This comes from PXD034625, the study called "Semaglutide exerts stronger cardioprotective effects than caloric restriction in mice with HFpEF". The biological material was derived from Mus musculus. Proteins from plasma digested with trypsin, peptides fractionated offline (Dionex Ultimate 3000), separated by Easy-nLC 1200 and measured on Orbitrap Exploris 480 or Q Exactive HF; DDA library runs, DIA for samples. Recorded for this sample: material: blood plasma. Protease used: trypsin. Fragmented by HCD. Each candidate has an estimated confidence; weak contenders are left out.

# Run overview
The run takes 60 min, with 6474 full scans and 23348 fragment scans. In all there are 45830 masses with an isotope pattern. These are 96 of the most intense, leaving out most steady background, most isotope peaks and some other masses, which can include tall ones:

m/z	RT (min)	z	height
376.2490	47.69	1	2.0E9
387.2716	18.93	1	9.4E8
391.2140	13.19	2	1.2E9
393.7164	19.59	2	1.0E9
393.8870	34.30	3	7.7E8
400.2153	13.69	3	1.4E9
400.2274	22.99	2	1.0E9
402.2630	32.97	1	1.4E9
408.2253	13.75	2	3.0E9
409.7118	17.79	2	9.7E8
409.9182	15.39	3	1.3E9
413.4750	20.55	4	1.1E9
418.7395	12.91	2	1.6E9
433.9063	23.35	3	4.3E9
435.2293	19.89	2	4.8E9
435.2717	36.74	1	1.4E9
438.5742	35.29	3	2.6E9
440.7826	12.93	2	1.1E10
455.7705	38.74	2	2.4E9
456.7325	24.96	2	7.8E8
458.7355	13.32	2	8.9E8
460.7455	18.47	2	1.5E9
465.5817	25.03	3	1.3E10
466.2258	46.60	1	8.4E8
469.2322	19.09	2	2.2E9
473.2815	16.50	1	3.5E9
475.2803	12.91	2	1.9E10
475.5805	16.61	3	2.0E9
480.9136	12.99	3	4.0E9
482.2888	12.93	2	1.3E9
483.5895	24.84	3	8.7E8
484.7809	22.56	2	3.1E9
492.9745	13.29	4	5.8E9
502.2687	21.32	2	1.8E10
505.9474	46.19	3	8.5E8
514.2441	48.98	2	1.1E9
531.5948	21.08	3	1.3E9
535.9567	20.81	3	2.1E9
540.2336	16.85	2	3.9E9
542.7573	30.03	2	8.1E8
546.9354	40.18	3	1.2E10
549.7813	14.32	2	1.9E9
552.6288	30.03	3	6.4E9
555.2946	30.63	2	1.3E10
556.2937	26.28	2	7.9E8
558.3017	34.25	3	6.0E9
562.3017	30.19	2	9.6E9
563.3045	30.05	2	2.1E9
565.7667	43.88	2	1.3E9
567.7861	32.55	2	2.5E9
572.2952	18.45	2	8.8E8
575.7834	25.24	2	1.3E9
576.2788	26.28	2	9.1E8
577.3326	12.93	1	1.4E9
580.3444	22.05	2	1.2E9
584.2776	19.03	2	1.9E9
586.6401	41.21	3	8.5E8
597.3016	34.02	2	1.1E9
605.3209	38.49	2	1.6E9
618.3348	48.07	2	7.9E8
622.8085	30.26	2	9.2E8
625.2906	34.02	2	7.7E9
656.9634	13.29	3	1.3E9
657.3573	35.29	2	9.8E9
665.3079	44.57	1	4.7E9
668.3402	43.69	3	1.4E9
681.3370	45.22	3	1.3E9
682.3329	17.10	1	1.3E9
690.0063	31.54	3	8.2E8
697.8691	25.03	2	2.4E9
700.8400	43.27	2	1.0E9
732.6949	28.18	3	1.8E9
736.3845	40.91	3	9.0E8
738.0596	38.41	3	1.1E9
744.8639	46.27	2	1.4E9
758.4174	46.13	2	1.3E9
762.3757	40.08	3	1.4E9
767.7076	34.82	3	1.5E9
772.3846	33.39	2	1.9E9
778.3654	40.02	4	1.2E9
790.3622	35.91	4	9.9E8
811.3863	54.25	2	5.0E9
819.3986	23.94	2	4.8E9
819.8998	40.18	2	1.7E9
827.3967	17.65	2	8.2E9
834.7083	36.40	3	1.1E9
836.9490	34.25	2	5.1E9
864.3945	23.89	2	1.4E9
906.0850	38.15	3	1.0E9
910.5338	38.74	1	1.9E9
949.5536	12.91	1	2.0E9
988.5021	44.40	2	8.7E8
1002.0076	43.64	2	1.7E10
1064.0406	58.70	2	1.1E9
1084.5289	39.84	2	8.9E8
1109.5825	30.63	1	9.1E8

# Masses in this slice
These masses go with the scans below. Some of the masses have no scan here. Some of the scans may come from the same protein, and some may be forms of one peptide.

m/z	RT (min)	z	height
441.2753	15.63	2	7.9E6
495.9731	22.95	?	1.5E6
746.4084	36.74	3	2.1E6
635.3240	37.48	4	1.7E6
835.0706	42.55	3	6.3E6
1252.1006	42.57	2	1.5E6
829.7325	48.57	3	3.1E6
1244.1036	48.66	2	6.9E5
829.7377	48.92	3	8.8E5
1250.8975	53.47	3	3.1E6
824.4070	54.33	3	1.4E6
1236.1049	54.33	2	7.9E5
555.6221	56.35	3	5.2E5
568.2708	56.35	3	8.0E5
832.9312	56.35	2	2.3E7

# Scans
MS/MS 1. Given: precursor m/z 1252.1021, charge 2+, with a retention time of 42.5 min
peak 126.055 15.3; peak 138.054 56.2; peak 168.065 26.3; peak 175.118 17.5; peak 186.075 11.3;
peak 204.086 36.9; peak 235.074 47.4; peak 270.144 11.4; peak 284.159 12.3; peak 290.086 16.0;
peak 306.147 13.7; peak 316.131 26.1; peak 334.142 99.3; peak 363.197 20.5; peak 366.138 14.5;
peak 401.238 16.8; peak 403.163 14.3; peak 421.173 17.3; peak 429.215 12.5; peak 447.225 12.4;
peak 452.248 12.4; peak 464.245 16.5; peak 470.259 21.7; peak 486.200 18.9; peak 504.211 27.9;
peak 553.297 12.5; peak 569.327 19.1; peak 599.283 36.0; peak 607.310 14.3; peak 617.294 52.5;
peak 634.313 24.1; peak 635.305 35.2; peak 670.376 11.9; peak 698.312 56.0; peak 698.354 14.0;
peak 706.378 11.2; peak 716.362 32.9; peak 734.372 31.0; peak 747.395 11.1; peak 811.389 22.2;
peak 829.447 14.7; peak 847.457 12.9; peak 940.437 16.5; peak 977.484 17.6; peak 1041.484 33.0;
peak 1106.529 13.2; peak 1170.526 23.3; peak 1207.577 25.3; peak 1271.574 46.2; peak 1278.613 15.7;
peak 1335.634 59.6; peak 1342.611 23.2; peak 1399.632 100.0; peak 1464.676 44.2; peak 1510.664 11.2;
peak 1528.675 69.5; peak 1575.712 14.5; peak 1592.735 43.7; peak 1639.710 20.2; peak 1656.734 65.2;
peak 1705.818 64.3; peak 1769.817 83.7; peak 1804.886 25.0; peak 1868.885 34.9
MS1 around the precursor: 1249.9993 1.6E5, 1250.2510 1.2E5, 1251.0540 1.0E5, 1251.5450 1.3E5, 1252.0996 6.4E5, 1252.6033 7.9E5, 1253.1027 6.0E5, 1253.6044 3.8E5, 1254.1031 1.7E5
Candidates: {"M(ox)SVSTLVLQEGATETEISM(ox)TSTR": "99%"}
Source protein: Protein AMBP (Ambp, Q07456)
Identified fragments: 175.118 is y1, 235.074 is b2, 270.144 is b3-CH4SO, 306.147 is a3, 316.131 is b3-H2O, 334.142 is b3, 363.197 is y3, 401.238 is int VSTL, 403.163 is b4-H2O, 421.173 is b4, 464.245 is y4, 470.259 is int VLQE, 504.211 is b5-H2O, 607.310 is a6, 617.294 is b6-H2O, 634.313 is y6-CH4SO, 635.305 is b6, 670.376 is b7-CH4SO, 698.312 is y6, 706.378 is a7, 716.362 is b7-H2O, 734.372 is b7, 747.395 is y7-CH4SO, 811.389 is y7, 829.447 is b8-H2O, 847.457 is b8, 940.437 is y8, 977.484 is y9-CH4SO, 1041.484 is y9, 1106.529 is y10-CH4SO, 1170.526 is y10, 1207.577 is y11-CH4SO, 1271.574 is y11, 1278.613 is y12-CH4SO, 1335.634 is y13-CH4SO, 1342.611 is y12, 1399.632 is y13, 1464.676 is y14-CH4SO, 1510.664 is y14-H2O, 1528.675 is y14, 1592.735 is y15-CH4SO, 1639.710 is y15-NH3, 1656.734 is y15, 1705.818 is y16-CH4SO, 1769.817 is y16, 1804.886 is y17-CH4SO, 1868.885 is y17

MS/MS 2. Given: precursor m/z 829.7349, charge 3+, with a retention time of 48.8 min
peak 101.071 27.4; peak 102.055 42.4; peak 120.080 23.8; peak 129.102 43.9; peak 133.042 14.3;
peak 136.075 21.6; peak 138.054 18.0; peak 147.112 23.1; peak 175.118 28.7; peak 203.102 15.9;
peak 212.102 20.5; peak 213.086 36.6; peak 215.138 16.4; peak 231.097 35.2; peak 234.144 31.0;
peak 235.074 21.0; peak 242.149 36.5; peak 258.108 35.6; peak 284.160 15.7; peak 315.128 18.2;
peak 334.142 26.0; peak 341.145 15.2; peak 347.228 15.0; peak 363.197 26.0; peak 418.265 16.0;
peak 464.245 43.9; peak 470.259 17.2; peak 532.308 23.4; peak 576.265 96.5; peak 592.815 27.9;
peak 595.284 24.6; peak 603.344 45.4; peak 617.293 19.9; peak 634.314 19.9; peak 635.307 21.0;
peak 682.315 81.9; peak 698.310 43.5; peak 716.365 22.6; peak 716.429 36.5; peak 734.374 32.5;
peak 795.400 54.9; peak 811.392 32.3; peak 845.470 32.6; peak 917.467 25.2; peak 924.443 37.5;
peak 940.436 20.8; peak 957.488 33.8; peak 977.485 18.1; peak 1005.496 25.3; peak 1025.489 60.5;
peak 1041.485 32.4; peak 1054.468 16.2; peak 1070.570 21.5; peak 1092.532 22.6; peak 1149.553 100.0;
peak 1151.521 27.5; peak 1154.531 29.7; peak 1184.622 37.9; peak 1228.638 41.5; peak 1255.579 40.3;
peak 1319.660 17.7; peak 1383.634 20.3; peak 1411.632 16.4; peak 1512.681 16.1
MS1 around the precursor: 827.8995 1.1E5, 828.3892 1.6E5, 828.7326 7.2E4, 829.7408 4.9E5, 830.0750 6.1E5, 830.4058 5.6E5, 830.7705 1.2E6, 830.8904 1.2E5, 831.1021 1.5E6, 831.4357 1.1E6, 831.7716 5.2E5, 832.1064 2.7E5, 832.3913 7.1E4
Relative to scan 1, this peptide measures about 16.01 Da lighter. The peaks in common include scan 1's b2, b3, b6, b7, y1, y3 and y4. Shifted by that mass: scan 1's y6 to 682.315, y7 to 795.400, y8 to 924.443, y9 to 1025.489, y10 to 1154.531.
Candidates: {"M(ox)SVSTLVLQEGATETEISMTSTR": "99%"}
Source protein: Protein AMBP (Ambp, Q07456)
Identified fragments: 101.071 is immonium Q, 102.055 is immonium E, 175.118 is y1, 235.074 is b2, 258.108 is int EGA, 315.128 is int QEG, 334.142 is b3, 363.197 is y3, 464.245 is y4, 470.259 is int VLQE, 595.284 is y5, 617.293 is b6-H2O, 635.307 is b6, 682.315 is y6, 716.365 is b7-H2O, 734.374 is b7, 795.400 is y7, 924.443 is y8, 1025.489 is y9, 1154.531 is y10, 1255.579 is y11, 1383.634 is y13, 1512.681 is y14

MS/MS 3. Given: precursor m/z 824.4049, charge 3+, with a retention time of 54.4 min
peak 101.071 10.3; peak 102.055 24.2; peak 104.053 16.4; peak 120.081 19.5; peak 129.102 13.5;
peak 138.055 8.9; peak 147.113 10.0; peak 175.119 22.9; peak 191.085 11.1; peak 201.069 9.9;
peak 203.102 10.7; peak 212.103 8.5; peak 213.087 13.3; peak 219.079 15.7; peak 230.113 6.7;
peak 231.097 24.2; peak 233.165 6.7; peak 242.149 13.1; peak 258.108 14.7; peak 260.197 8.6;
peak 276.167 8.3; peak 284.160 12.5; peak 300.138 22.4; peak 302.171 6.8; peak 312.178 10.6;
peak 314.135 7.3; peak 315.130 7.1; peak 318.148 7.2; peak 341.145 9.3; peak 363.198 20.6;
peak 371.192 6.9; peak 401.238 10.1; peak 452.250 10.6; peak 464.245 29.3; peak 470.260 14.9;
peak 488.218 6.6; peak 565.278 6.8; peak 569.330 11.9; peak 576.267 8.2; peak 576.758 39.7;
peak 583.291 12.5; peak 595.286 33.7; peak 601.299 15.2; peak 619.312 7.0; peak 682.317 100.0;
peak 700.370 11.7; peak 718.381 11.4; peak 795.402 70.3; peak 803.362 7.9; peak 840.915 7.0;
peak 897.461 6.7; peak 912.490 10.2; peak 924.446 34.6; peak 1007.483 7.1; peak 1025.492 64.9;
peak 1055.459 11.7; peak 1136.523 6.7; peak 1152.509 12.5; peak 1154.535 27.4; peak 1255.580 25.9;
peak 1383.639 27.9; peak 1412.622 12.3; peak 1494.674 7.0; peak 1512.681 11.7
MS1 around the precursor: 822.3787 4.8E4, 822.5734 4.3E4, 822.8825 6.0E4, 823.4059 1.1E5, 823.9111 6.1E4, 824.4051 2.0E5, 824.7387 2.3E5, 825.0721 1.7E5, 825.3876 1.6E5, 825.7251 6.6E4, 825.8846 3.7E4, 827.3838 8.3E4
Relative to scan 2, the neutral mass is about 15.99 Da lighter. Shared peaks include that scan's y6, y7, y8, y9, y10, y11, y13 and y14. Shifted by that mass: that scan's b2 to 219.079, b3 to 318.148, b6 to 619.312, b7 to 718.381.
Candidates: {"MSVSTLVLQEGATETEISMTSTR": "99%"}
Source protein: Protein AMBP (Ambp, Q07456)
Identified fragments: 101.071 is immonium Q, 102.055 is immonium E, 104.053 is immonium M, 175.119 is y1, 191.085 is a2, 201.069 is b2-H2O, 203.102 is int TE-CO, 212.103 is int GAT-H2O, 213.087 is int TE-H2O, 219.079 is b2, 230.113 is int GAT, 231.097 is int TE, 242.149 is int LQ, 258.108 is int QE, 276.167 is y2, 284.160 is int STL-H2O, 300.138 is b3-H2O, 302.171 is int STL, 315.130 is int QEG, 318.148 is b3, 363.198 is y3, 371.192 is int LQE, 401.238 is int VSTL, 464.245 is y4, 470.260 is int VLQE, 488.218 is b5-H2O, 595.286 is y5, 601.299 is b6-H2O, 619.312 is b6, 682.317 is y6, 700.370 is b7-H2O, 718.381 is b7, 795.402 is y7, 924.446 is y8, 1007.483 is y9-H2O, 1025.492 is y9, 1136.523 is y10-H2O, 1154.535 is y10, 1255.580 is y11, 1383.639 is y13, 1494.674 is y14-H2O, 1512.681 is y14

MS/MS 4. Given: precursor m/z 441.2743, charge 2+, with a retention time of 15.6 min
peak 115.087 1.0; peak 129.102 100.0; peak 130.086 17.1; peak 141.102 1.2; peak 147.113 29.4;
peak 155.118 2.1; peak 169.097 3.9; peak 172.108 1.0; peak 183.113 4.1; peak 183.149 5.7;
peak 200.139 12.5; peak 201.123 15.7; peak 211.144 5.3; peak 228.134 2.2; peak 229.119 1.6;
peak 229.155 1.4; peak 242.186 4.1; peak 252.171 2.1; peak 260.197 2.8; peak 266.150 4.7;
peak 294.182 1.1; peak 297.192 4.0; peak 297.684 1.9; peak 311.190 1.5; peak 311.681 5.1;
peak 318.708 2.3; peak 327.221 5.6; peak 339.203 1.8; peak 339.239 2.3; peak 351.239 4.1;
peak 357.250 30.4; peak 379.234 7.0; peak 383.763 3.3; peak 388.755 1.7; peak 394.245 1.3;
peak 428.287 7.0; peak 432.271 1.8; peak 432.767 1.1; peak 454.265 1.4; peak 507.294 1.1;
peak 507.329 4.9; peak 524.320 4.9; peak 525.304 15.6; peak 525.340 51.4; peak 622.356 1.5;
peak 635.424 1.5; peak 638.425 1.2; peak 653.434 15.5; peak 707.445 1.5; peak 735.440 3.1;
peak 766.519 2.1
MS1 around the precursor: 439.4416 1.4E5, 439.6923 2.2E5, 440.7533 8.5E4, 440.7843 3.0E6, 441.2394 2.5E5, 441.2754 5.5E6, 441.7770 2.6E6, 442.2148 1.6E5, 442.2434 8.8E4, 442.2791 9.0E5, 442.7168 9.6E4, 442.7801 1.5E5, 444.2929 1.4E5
Candidates: {"KVEPAPLK": "99%"}
Source protein: Titin (Ttn, A2ASS6)
Identified fragments: 129.102 is y1-H2O, 130.086 is y1-NH3, 141.102 is int PA-CO, 147.113 is y1, 169.097 is int PA, 201.123 is int VE-CO, 211.144 is b2-NH3, 229.119 is int VE, 242.186 is y2-H2O, 260.197 is y2, 266.150 is int PAP, 311.681 is b6^2, 339.203 is b3-H2O, 339.239 is y3-H2O, 357.250 is y3, 379.234 is int PAPL, 428.287 is y4, 432.271 is parent-H2O^2, 432.767 is parent-NH3^2, 454.265 is b4, 507.294 is b5-H2O, 525.304 is b5, 525.340 is y5, 622.356 is b6, 707.445 is a7, 735.440 is b7

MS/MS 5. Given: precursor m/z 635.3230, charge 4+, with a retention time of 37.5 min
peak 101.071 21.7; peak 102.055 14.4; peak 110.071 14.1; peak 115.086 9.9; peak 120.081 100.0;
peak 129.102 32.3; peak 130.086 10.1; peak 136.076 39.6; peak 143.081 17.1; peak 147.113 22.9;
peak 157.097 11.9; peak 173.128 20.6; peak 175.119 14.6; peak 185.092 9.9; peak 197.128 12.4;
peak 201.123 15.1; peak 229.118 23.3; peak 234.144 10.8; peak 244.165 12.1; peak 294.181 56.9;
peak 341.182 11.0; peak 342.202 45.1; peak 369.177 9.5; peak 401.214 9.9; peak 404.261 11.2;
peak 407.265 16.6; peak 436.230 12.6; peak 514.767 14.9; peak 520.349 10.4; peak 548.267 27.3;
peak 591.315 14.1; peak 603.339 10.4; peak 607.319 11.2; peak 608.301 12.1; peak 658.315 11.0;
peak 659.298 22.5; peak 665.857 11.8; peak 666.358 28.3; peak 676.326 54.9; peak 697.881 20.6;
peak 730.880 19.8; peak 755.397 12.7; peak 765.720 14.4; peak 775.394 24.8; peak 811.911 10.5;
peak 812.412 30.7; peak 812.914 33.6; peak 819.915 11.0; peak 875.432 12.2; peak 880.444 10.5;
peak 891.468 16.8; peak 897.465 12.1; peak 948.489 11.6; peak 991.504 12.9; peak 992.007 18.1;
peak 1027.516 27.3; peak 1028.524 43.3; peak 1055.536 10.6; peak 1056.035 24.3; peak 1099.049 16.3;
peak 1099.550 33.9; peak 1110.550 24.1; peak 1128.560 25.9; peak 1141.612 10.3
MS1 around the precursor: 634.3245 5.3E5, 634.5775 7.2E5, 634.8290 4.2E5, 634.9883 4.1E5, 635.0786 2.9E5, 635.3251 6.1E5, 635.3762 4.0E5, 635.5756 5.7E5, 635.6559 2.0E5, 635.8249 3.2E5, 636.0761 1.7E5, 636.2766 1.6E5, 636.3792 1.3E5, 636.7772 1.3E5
Candidates: {"GSPVSSPQNSPGTQRANARAPAPYK": "35%", "something else": "65%"}
Identified fragments: 101.071 is immonium Q, 129.102 is y1-H2O, 130.086 is y1-NH3, 136.076 is immonium Y, 147.113 is y1, 341.182 is b4, 891.468 is y17-NH3^2, 1056.035 is y20^2, 1099.550 is y21^2

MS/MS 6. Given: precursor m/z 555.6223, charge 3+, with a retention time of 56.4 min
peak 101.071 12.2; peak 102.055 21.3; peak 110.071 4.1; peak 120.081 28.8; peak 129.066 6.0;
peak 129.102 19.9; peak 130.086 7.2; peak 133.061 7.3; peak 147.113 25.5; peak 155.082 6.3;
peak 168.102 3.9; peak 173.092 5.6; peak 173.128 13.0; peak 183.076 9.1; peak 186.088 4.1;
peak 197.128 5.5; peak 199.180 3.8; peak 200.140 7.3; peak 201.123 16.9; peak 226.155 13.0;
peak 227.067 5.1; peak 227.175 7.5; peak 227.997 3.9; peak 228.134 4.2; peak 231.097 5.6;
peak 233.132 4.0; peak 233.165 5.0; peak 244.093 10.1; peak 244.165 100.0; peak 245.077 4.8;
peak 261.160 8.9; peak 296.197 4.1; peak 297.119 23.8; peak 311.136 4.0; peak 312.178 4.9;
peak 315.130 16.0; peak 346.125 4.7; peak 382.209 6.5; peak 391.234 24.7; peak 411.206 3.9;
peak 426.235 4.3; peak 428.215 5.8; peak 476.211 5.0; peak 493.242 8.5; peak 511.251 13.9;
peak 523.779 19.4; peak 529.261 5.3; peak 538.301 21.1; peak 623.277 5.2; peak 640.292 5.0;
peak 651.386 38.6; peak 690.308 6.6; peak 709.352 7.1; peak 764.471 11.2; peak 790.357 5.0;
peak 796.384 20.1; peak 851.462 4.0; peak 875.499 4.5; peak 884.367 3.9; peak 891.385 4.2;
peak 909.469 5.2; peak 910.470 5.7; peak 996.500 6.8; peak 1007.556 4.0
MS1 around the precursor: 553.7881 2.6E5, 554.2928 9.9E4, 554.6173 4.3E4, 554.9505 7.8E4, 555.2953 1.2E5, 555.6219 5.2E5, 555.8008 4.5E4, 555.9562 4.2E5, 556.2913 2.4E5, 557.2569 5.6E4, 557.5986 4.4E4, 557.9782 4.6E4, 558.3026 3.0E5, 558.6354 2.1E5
Candidates: {"EANLTEDQILFFPK": "99%"}
Source protein: Complement component C8 gamma chain (C8g, Q8VCG4)
Identified fragments: 101.071 is immonium Q, 102.055 is a1, 120.081 is immonium F, 129.102 is y1-H2O, 130.086 is y1-NH3, 147.113 is y1, 173.092 is a2, 183.076 is b2-H2O, 186.088 is int AN, 199.180 is int IL-CO, 200.140 is int NL-CO, 226.155 is y2-H2O, 227.067 is int ED-H2O, 227.175 is int IL, 228.134 is int NL, 231.097 is int TE, 233.165 is int LF-CO, 244.093 is int DQ, 244.165 is y2, 245.077 is int ED, 261.160 is int LF, 297.119 is b3-H2O, 315.130 is b3, 346.125 is int TED, 391.234 is y3, 428.215 is b4, 511.251 is b5-H2O, 529.261 is b5, 538.301 is y4, 640.292 is b6-H2O, 651.386 is y5, 764.471 is y6, 875.499 is y7-NH3, 884.367 is b8-NH3, 1007.556 is y8

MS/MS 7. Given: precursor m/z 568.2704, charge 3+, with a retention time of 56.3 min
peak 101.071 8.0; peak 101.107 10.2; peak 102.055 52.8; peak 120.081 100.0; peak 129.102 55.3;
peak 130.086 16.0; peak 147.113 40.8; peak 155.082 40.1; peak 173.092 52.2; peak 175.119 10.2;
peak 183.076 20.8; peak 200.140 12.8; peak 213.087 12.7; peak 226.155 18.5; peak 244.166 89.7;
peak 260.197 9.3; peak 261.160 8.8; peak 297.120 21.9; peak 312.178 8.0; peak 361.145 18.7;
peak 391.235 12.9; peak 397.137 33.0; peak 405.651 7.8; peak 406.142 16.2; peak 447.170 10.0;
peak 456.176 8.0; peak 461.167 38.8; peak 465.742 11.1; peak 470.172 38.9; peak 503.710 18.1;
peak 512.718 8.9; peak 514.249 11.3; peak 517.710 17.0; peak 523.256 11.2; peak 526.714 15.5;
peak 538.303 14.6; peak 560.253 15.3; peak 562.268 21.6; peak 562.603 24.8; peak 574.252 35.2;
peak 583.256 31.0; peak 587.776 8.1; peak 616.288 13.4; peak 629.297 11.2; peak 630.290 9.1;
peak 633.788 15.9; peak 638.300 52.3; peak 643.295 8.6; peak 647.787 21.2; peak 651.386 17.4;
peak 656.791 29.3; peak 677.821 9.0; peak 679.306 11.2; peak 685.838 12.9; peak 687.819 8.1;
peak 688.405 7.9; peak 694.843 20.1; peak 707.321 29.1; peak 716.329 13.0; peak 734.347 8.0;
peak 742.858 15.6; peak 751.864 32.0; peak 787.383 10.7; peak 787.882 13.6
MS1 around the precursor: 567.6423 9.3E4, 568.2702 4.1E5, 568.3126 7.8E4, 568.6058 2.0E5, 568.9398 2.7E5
Relative to scan 6, this peptide measures about 37.94 Da heavier. Recurring here: scan 6's y1, y2, y3, y4 and y5.
Candidates: {"EANLTEDQILFFPK with a calcium ion in place of two protons (+37.947 Da) (unlocalised)": "90%"}
Source protein: Complement component C8 gamma chain (C8g, Q8VCG4)
Identified fragments: 101.071 is immonium Q, 101.107 is immonium K, 102.055 is a1, 120.081 is immonium F, 129.102 is y1-H2O, 130.086 is y1-NH3, 147.113 is y1, 173.092 is a2, 183.076 is b2-H2O, 226.155 is y2-H2O, 244.166 is y2, 261.160 is int LF, 297.120 is b3-H2O, 391.235 is y3, 514.249 is y8-H2O^2, 523.256 is y8^2, 538.303 is y4, 562.268 is parent-H2O^3, 562.603 is parent-H2O^3 13C, 587.776 is y9^2, 629.297 is y10-H2O^2, 638.300 is y10^2, 651.386 is y5, 685.838 is y11-H2O^2, 694.843 is y11^2, 742.858 is y12-H2O^2, 751.864 is y12^2, 787.383 is y13^2, 787.882 is y13^2 13C

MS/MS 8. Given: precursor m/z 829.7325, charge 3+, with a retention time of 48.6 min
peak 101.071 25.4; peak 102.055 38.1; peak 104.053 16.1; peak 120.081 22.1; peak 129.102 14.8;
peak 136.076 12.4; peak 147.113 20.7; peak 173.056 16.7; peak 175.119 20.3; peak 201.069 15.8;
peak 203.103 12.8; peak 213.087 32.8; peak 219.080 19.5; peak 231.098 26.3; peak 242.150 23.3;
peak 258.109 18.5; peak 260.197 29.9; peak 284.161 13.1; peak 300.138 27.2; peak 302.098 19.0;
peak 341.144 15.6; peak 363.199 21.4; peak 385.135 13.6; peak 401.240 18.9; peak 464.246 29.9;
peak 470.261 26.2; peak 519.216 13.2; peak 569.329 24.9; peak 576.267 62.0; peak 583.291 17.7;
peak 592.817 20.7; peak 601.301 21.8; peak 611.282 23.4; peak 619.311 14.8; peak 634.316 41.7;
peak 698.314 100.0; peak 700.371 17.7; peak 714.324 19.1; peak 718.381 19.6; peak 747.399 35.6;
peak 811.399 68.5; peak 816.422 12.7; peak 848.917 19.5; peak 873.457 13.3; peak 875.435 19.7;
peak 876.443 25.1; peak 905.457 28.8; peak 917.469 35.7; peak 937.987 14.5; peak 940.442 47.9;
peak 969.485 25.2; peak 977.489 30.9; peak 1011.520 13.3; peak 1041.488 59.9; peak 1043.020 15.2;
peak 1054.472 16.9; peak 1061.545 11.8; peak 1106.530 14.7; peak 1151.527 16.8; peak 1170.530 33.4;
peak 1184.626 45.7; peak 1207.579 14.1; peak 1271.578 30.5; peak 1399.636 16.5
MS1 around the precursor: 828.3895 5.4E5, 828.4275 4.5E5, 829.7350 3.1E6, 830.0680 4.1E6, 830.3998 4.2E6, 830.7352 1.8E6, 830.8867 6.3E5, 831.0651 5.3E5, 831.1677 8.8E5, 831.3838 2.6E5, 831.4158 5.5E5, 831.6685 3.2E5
The same precursor as scan 2 and at about the same time. A modification may sit on another residue here, which would move the fragments between the two sites. Shared peaks include scan 2's y1, y3 and y4.
Candidates: {"MSVSTLVLQEGATETEISM(ox)TSTR": "90%"}
Source protein: Protein AMBP (Ambp, Q07456)
Identified fragments: 101.071 is immonium Q, 102.055 is immonium E, 104.053 is immonium M, 175.119 is y1, 201.069 is b2-H2O, 219.080 is b2, 258.109 is int EGA, 300.138 is b3-H2O, 341.144 is y6-NH3^2, 363.199 is y3, 401.240 is int VSTL, 464.246 is y4, 470.261 is int VLQE, 601.301 is b6-H2O, 611.282 is y5, 619.311 is b6, 634.316 is y6-CH4SO, 698.314 is y6, 700.371 is b7-H2O, 718.381 is b7, 747.399 is y7-CH4SO, 811.399 is y7, 876.443 is y8-CH4SO, 940.442 is y8, 977.489 is y9-CH4SO, 1041.488 is y9, 1106.530 is y10-CH4SO, 1170.530 is y10, 1207.579 is y11-CH4SO, 1271.578 is y11, 1399.636 is y13

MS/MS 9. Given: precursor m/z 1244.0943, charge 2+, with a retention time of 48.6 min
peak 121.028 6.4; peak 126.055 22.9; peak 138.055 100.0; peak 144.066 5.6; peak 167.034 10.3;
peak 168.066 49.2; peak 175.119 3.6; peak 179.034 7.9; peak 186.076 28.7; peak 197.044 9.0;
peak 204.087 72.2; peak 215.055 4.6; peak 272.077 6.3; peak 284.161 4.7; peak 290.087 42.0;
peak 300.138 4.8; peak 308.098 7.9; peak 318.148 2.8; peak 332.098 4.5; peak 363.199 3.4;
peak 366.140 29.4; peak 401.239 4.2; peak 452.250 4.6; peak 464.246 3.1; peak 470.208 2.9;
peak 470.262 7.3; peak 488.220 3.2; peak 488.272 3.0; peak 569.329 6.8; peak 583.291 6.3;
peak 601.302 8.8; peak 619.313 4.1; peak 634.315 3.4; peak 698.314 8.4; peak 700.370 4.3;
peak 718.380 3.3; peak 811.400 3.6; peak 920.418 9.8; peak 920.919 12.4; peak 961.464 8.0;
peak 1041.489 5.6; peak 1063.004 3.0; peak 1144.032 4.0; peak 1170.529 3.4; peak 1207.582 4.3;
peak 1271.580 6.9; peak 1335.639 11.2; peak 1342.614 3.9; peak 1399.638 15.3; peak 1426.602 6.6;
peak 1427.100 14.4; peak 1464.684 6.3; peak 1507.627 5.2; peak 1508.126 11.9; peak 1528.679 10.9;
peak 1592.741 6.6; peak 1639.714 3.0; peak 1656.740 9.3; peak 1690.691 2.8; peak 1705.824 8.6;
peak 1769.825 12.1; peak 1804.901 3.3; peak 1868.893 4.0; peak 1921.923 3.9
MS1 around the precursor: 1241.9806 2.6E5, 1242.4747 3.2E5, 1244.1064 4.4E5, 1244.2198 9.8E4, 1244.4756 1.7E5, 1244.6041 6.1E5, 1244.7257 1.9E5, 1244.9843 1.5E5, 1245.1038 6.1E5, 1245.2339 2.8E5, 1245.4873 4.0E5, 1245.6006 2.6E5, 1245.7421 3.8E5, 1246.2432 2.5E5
The same neutral mass as scan 8, at another charge and at about the same time. Recurring here: that scan's y3, y4, y6, y7, y9, y10, y11 and y13.
Candidates: {"MSVSTLVLQEGATETEISM(ox)TSTR": "90%"}
Source protein: Protein AMBP (Ambp, Q07456)
Identified fragments: 175.119 is y1, 300.138 is b3-H2O, 318.148 is b3, 363.199 is y3, 464.246 is y4, 488.220 is b5-H2O, 601.302 is b6-H2O, 619.313 is b6, 634.315 is y6-CH4SO, 698.314 is y6, 700.370 is b7-H2O, 718.380 is b7, 811.400 is y7, 1041.489 is y9, 1170.529 is y10, 1207.582 is y11-CH4SO, 1271.580 is y11, 1335.639 is y13-CH4SO, 1342.614 is y12, 1399.638 is y13, 1464.684 is y14-CH4SO, 1528.679 is y14, 1592.741 is y15-CH4SO, 1639.714 is y15-NH3, 1656.740 is y15, 1705.824 is y16-CH4SO, 1769.825 is y16, 1804.901 is y17-CH4SO, 1868.893 is y17

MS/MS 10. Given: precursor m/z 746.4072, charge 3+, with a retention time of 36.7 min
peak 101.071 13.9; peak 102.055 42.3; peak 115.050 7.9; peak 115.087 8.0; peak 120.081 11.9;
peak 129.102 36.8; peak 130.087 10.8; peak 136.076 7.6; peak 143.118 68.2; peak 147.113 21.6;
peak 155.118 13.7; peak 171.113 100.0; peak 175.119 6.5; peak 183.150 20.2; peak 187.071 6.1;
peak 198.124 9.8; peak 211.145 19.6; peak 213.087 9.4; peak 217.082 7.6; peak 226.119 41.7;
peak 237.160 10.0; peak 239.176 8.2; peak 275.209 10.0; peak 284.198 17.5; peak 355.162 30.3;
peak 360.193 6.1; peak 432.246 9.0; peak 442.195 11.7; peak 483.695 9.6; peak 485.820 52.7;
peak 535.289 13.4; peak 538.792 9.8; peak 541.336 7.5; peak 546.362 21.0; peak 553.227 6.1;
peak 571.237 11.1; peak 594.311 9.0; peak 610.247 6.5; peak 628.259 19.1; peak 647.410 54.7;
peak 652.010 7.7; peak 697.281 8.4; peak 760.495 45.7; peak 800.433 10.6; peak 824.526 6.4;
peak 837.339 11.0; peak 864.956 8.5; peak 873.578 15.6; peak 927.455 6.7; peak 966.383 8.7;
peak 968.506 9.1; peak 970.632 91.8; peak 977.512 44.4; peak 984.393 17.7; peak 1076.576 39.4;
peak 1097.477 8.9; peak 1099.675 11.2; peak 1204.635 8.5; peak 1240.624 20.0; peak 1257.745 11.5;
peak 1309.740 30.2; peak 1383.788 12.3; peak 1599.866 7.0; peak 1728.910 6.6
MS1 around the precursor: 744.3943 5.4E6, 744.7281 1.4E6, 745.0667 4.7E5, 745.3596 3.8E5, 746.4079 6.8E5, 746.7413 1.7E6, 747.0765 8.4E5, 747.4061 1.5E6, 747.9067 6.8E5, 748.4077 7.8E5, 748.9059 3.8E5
Candidates: {"AVLPQESEGS(-h2o)GTEPLITGTLKK": "65%", "AVLPQES(-h2o)EGSGTEPLITGTLKK": "5%", "AVLPQESEGSGT(-h2o)EPLITGTLKK": "5%", "AVLPQESE(-h2o)GSGTEPLITGTLKK": "5%", "something else": "20%"}
Source protein: Protein AMBP (Ambp, Q07456)
Identified fragments, assuming the first: 101.071 is immonium Q, 102.055 is immonium E, 129.102 is y1-H2O, 130.087 is y1-NH3, 143.118 is a2, 147.113 is y1, 171.113 is b2, 183.150 is int LP-CO, 187.071 is int EG, 198.124 is int PQ-CO, 211.145 is int LP, 217.082 is int ES, 226.119 is int PQ, 275.209 is y2, 284.198 is b3, 355.162 is int PQE, 442.195 is int PQES, 485.820 is y9^2, 541.336 is y10-H2O^2, 546.362 is y5, 571.237 is int PQESE, 628.259 is int PQESEG, 647.410 is y6, 652.010 is y19^3, 760.495 is y7, 800.433 is y16^2, 864.956 is y17^2, 873.578 is y8, 968.506 is y19-H2O^2, 970.632 is y9, 977.512 is y19^2, 1099.675 is y10, 1257.745 is y12, 1309.740 is y13-NH3, 1383.788 is y14, 1599.866 is y16, 1728.910 is y17

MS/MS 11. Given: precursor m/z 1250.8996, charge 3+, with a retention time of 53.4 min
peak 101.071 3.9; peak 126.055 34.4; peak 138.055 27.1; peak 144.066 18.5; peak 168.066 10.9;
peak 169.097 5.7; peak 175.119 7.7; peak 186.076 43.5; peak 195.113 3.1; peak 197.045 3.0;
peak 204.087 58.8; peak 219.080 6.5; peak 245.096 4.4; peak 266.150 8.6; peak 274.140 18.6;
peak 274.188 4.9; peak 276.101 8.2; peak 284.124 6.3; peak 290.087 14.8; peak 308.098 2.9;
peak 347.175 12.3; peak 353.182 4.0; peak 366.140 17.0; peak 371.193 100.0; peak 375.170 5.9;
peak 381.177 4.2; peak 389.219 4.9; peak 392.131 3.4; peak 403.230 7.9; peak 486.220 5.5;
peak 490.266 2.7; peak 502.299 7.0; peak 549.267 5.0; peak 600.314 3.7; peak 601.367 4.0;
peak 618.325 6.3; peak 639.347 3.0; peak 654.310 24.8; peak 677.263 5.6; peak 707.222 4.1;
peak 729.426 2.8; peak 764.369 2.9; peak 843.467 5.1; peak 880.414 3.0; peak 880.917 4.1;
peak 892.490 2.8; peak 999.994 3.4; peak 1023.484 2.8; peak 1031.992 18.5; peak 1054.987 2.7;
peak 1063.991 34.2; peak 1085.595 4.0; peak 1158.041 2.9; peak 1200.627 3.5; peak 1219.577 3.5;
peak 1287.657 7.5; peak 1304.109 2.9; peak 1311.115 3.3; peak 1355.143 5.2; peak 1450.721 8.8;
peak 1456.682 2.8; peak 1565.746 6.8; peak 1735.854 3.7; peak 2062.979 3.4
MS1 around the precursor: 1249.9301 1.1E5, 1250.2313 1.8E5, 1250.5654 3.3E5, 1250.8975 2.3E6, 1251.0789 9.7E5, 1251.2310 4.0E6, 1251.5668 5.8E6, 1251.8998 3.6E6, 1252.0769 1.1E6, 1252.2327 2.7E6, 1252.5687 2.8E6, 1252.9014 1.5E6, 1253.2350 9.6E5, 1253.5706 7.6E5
Candidates: no peptide assigned

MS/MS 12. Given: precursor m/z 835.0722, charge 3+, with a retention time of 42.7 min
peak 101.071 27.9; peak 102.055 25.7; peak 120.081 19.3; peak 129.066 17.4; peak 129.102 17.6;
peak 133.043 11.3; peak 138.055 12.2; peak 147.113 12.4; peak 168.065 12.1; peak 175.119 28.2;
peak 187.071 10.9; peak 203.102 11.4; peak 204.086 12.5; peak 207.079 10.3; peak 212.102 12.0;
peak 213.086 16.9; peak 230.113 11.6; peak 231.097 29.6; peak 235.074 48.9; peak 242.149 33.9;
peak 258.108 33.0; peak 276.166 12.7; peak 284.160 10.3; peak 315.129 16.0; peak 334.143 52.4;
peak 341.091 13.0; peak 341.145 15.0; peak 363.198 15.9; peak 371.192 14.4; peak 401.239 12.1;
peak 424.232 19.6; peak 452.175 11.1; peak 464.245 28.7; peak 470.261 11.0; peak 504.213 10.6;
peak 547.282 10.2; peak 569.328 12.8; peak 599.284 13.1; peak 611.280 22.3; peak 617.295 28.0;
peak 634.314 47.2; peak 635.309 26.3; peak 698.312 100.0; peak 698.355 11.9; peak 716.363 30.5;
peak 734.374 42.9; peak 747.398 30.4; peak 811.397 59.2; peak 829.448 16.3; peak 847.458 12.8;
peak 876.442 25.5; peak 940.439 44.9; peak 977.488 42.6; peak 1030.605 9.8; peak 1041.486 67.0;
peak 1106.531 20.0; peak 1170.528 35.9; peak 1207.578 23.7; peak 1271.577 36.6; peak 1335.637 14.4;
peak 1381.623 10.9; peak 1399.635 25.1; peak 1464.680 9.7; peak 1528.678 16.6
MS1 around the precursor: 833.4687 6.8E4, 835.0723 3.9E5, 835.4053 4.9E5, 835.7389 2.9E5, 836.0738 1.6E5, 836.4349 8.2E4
The same neutral mass as scan 1, in a different charge state and at about the same time. Shared peaks include scan 1's y6, y7, y8, y9, y10, y11, y13 and y14.
Candidates: {"M(ox)SVSTLVLQEGATETEISM(ox)TSTR": "99%"}
Source protein: Protein AMBP (Ambp, Q07456)
Identified fragments: 101.071 is immonium Q, 102.055 is immonium E, 129.066 is int GA, 175.119 is y1, 187.071 is int EG, 203.102 is int TE-CO, 207.079 is a2, 212.102 is int GAT-H2O, 213.086 is int TE-H2O, 230.113 is int GAT, 231.097 is int TE, 235.074 is b2, 242.149 is int LQ, 258.108 is int QE, 276.166 is y2, 315.129 is int QEG, 334.143 is b3, 341.145 is y6-NH3^2, 363.198 is y3, 371.192 is int LQE, 401.239 is int VSTL, 464.245 is y4, 470.261 is int VLQE, 504.213 is b5-H2O, 547.282 is y5-CH4SO, 611.280 is y5, 617.295 is b6-H2O, 634.314 is y6-CH4SO, 635.309 is b6, 698.312 is y6, 716.363 is b7-H2O, 734.374 is b7, 747.398 is y7-CH4SO, 811.397 is y7, 829.448 is b8-H2O, 847.458 is b8, 876.442 is y8-CH4SO, 940.439 is y8, 977.488 is y9-CH4SO, 1041.486 is y9, 1106.531 is y10-CH4SO, 1170.528 is y10, 1207.578 is y11-CH4SO, 1271.577 is y11, 1335.637 is y13-CH4SO, 1381.623 is y13-H2O, 1399.635 is y13, 1464.680 is y14-CH4SO, 1528.678 is y14

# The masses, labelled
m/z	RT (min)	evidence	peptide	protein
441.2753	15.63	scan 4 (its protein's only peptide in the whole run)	KVEPAPLK	Ttn (rests on one peptide)
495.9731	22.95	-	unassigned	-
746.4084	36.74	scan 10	AVLPQESEGS(-h2o)GTEPLITGTLKK (site uncertain)	Ambp
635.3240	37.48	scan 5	GSPVSSPQNSPGTQRANARAPAPYK (only a guess)	-
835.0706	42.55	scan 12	M(ox)SVSTLVLQEGATETEISM(ox)TSTR	Ambp
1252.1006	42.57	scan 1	M(ox)SVSTLVLQEGATETEISM(ox)TSTR	Ambp
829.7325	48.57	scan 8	MSVSTLVLQEGATETEISM(ox)TSTR	Ambp
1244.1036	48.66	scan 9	MSVSTLVLQEGATETEISM(ox)TSTR	Ambp
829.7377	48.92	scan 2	M(ox)SVSTLVLQEGATETEISMTSTR	Ambp
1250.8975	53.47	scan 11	unassigned	-
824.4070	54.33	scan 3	MSVSTLVLQEGATETEISMTSTR	Ambp
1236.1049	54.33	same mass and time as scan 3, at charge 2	MSVSTLVLQEGATETEISMTSTR	Ambp
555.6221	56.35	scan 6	EANLTEDQILFFPK	C8g
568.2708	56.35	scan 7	EANLTEDQILFFPK plus a calcium ion in place of two protons (+37.947 Da), site not determined	C8g
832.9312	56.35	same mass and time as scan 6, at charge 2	EANLTEDQILFFPK	C8g

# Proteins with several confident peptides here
- Scans 1, 2, 3, 8, 9, 10 and 12: 2 peptides of Protein AMBP (Ambp, Q07456). These scans cover residues 62-84 and 205-226 of its 349 residues.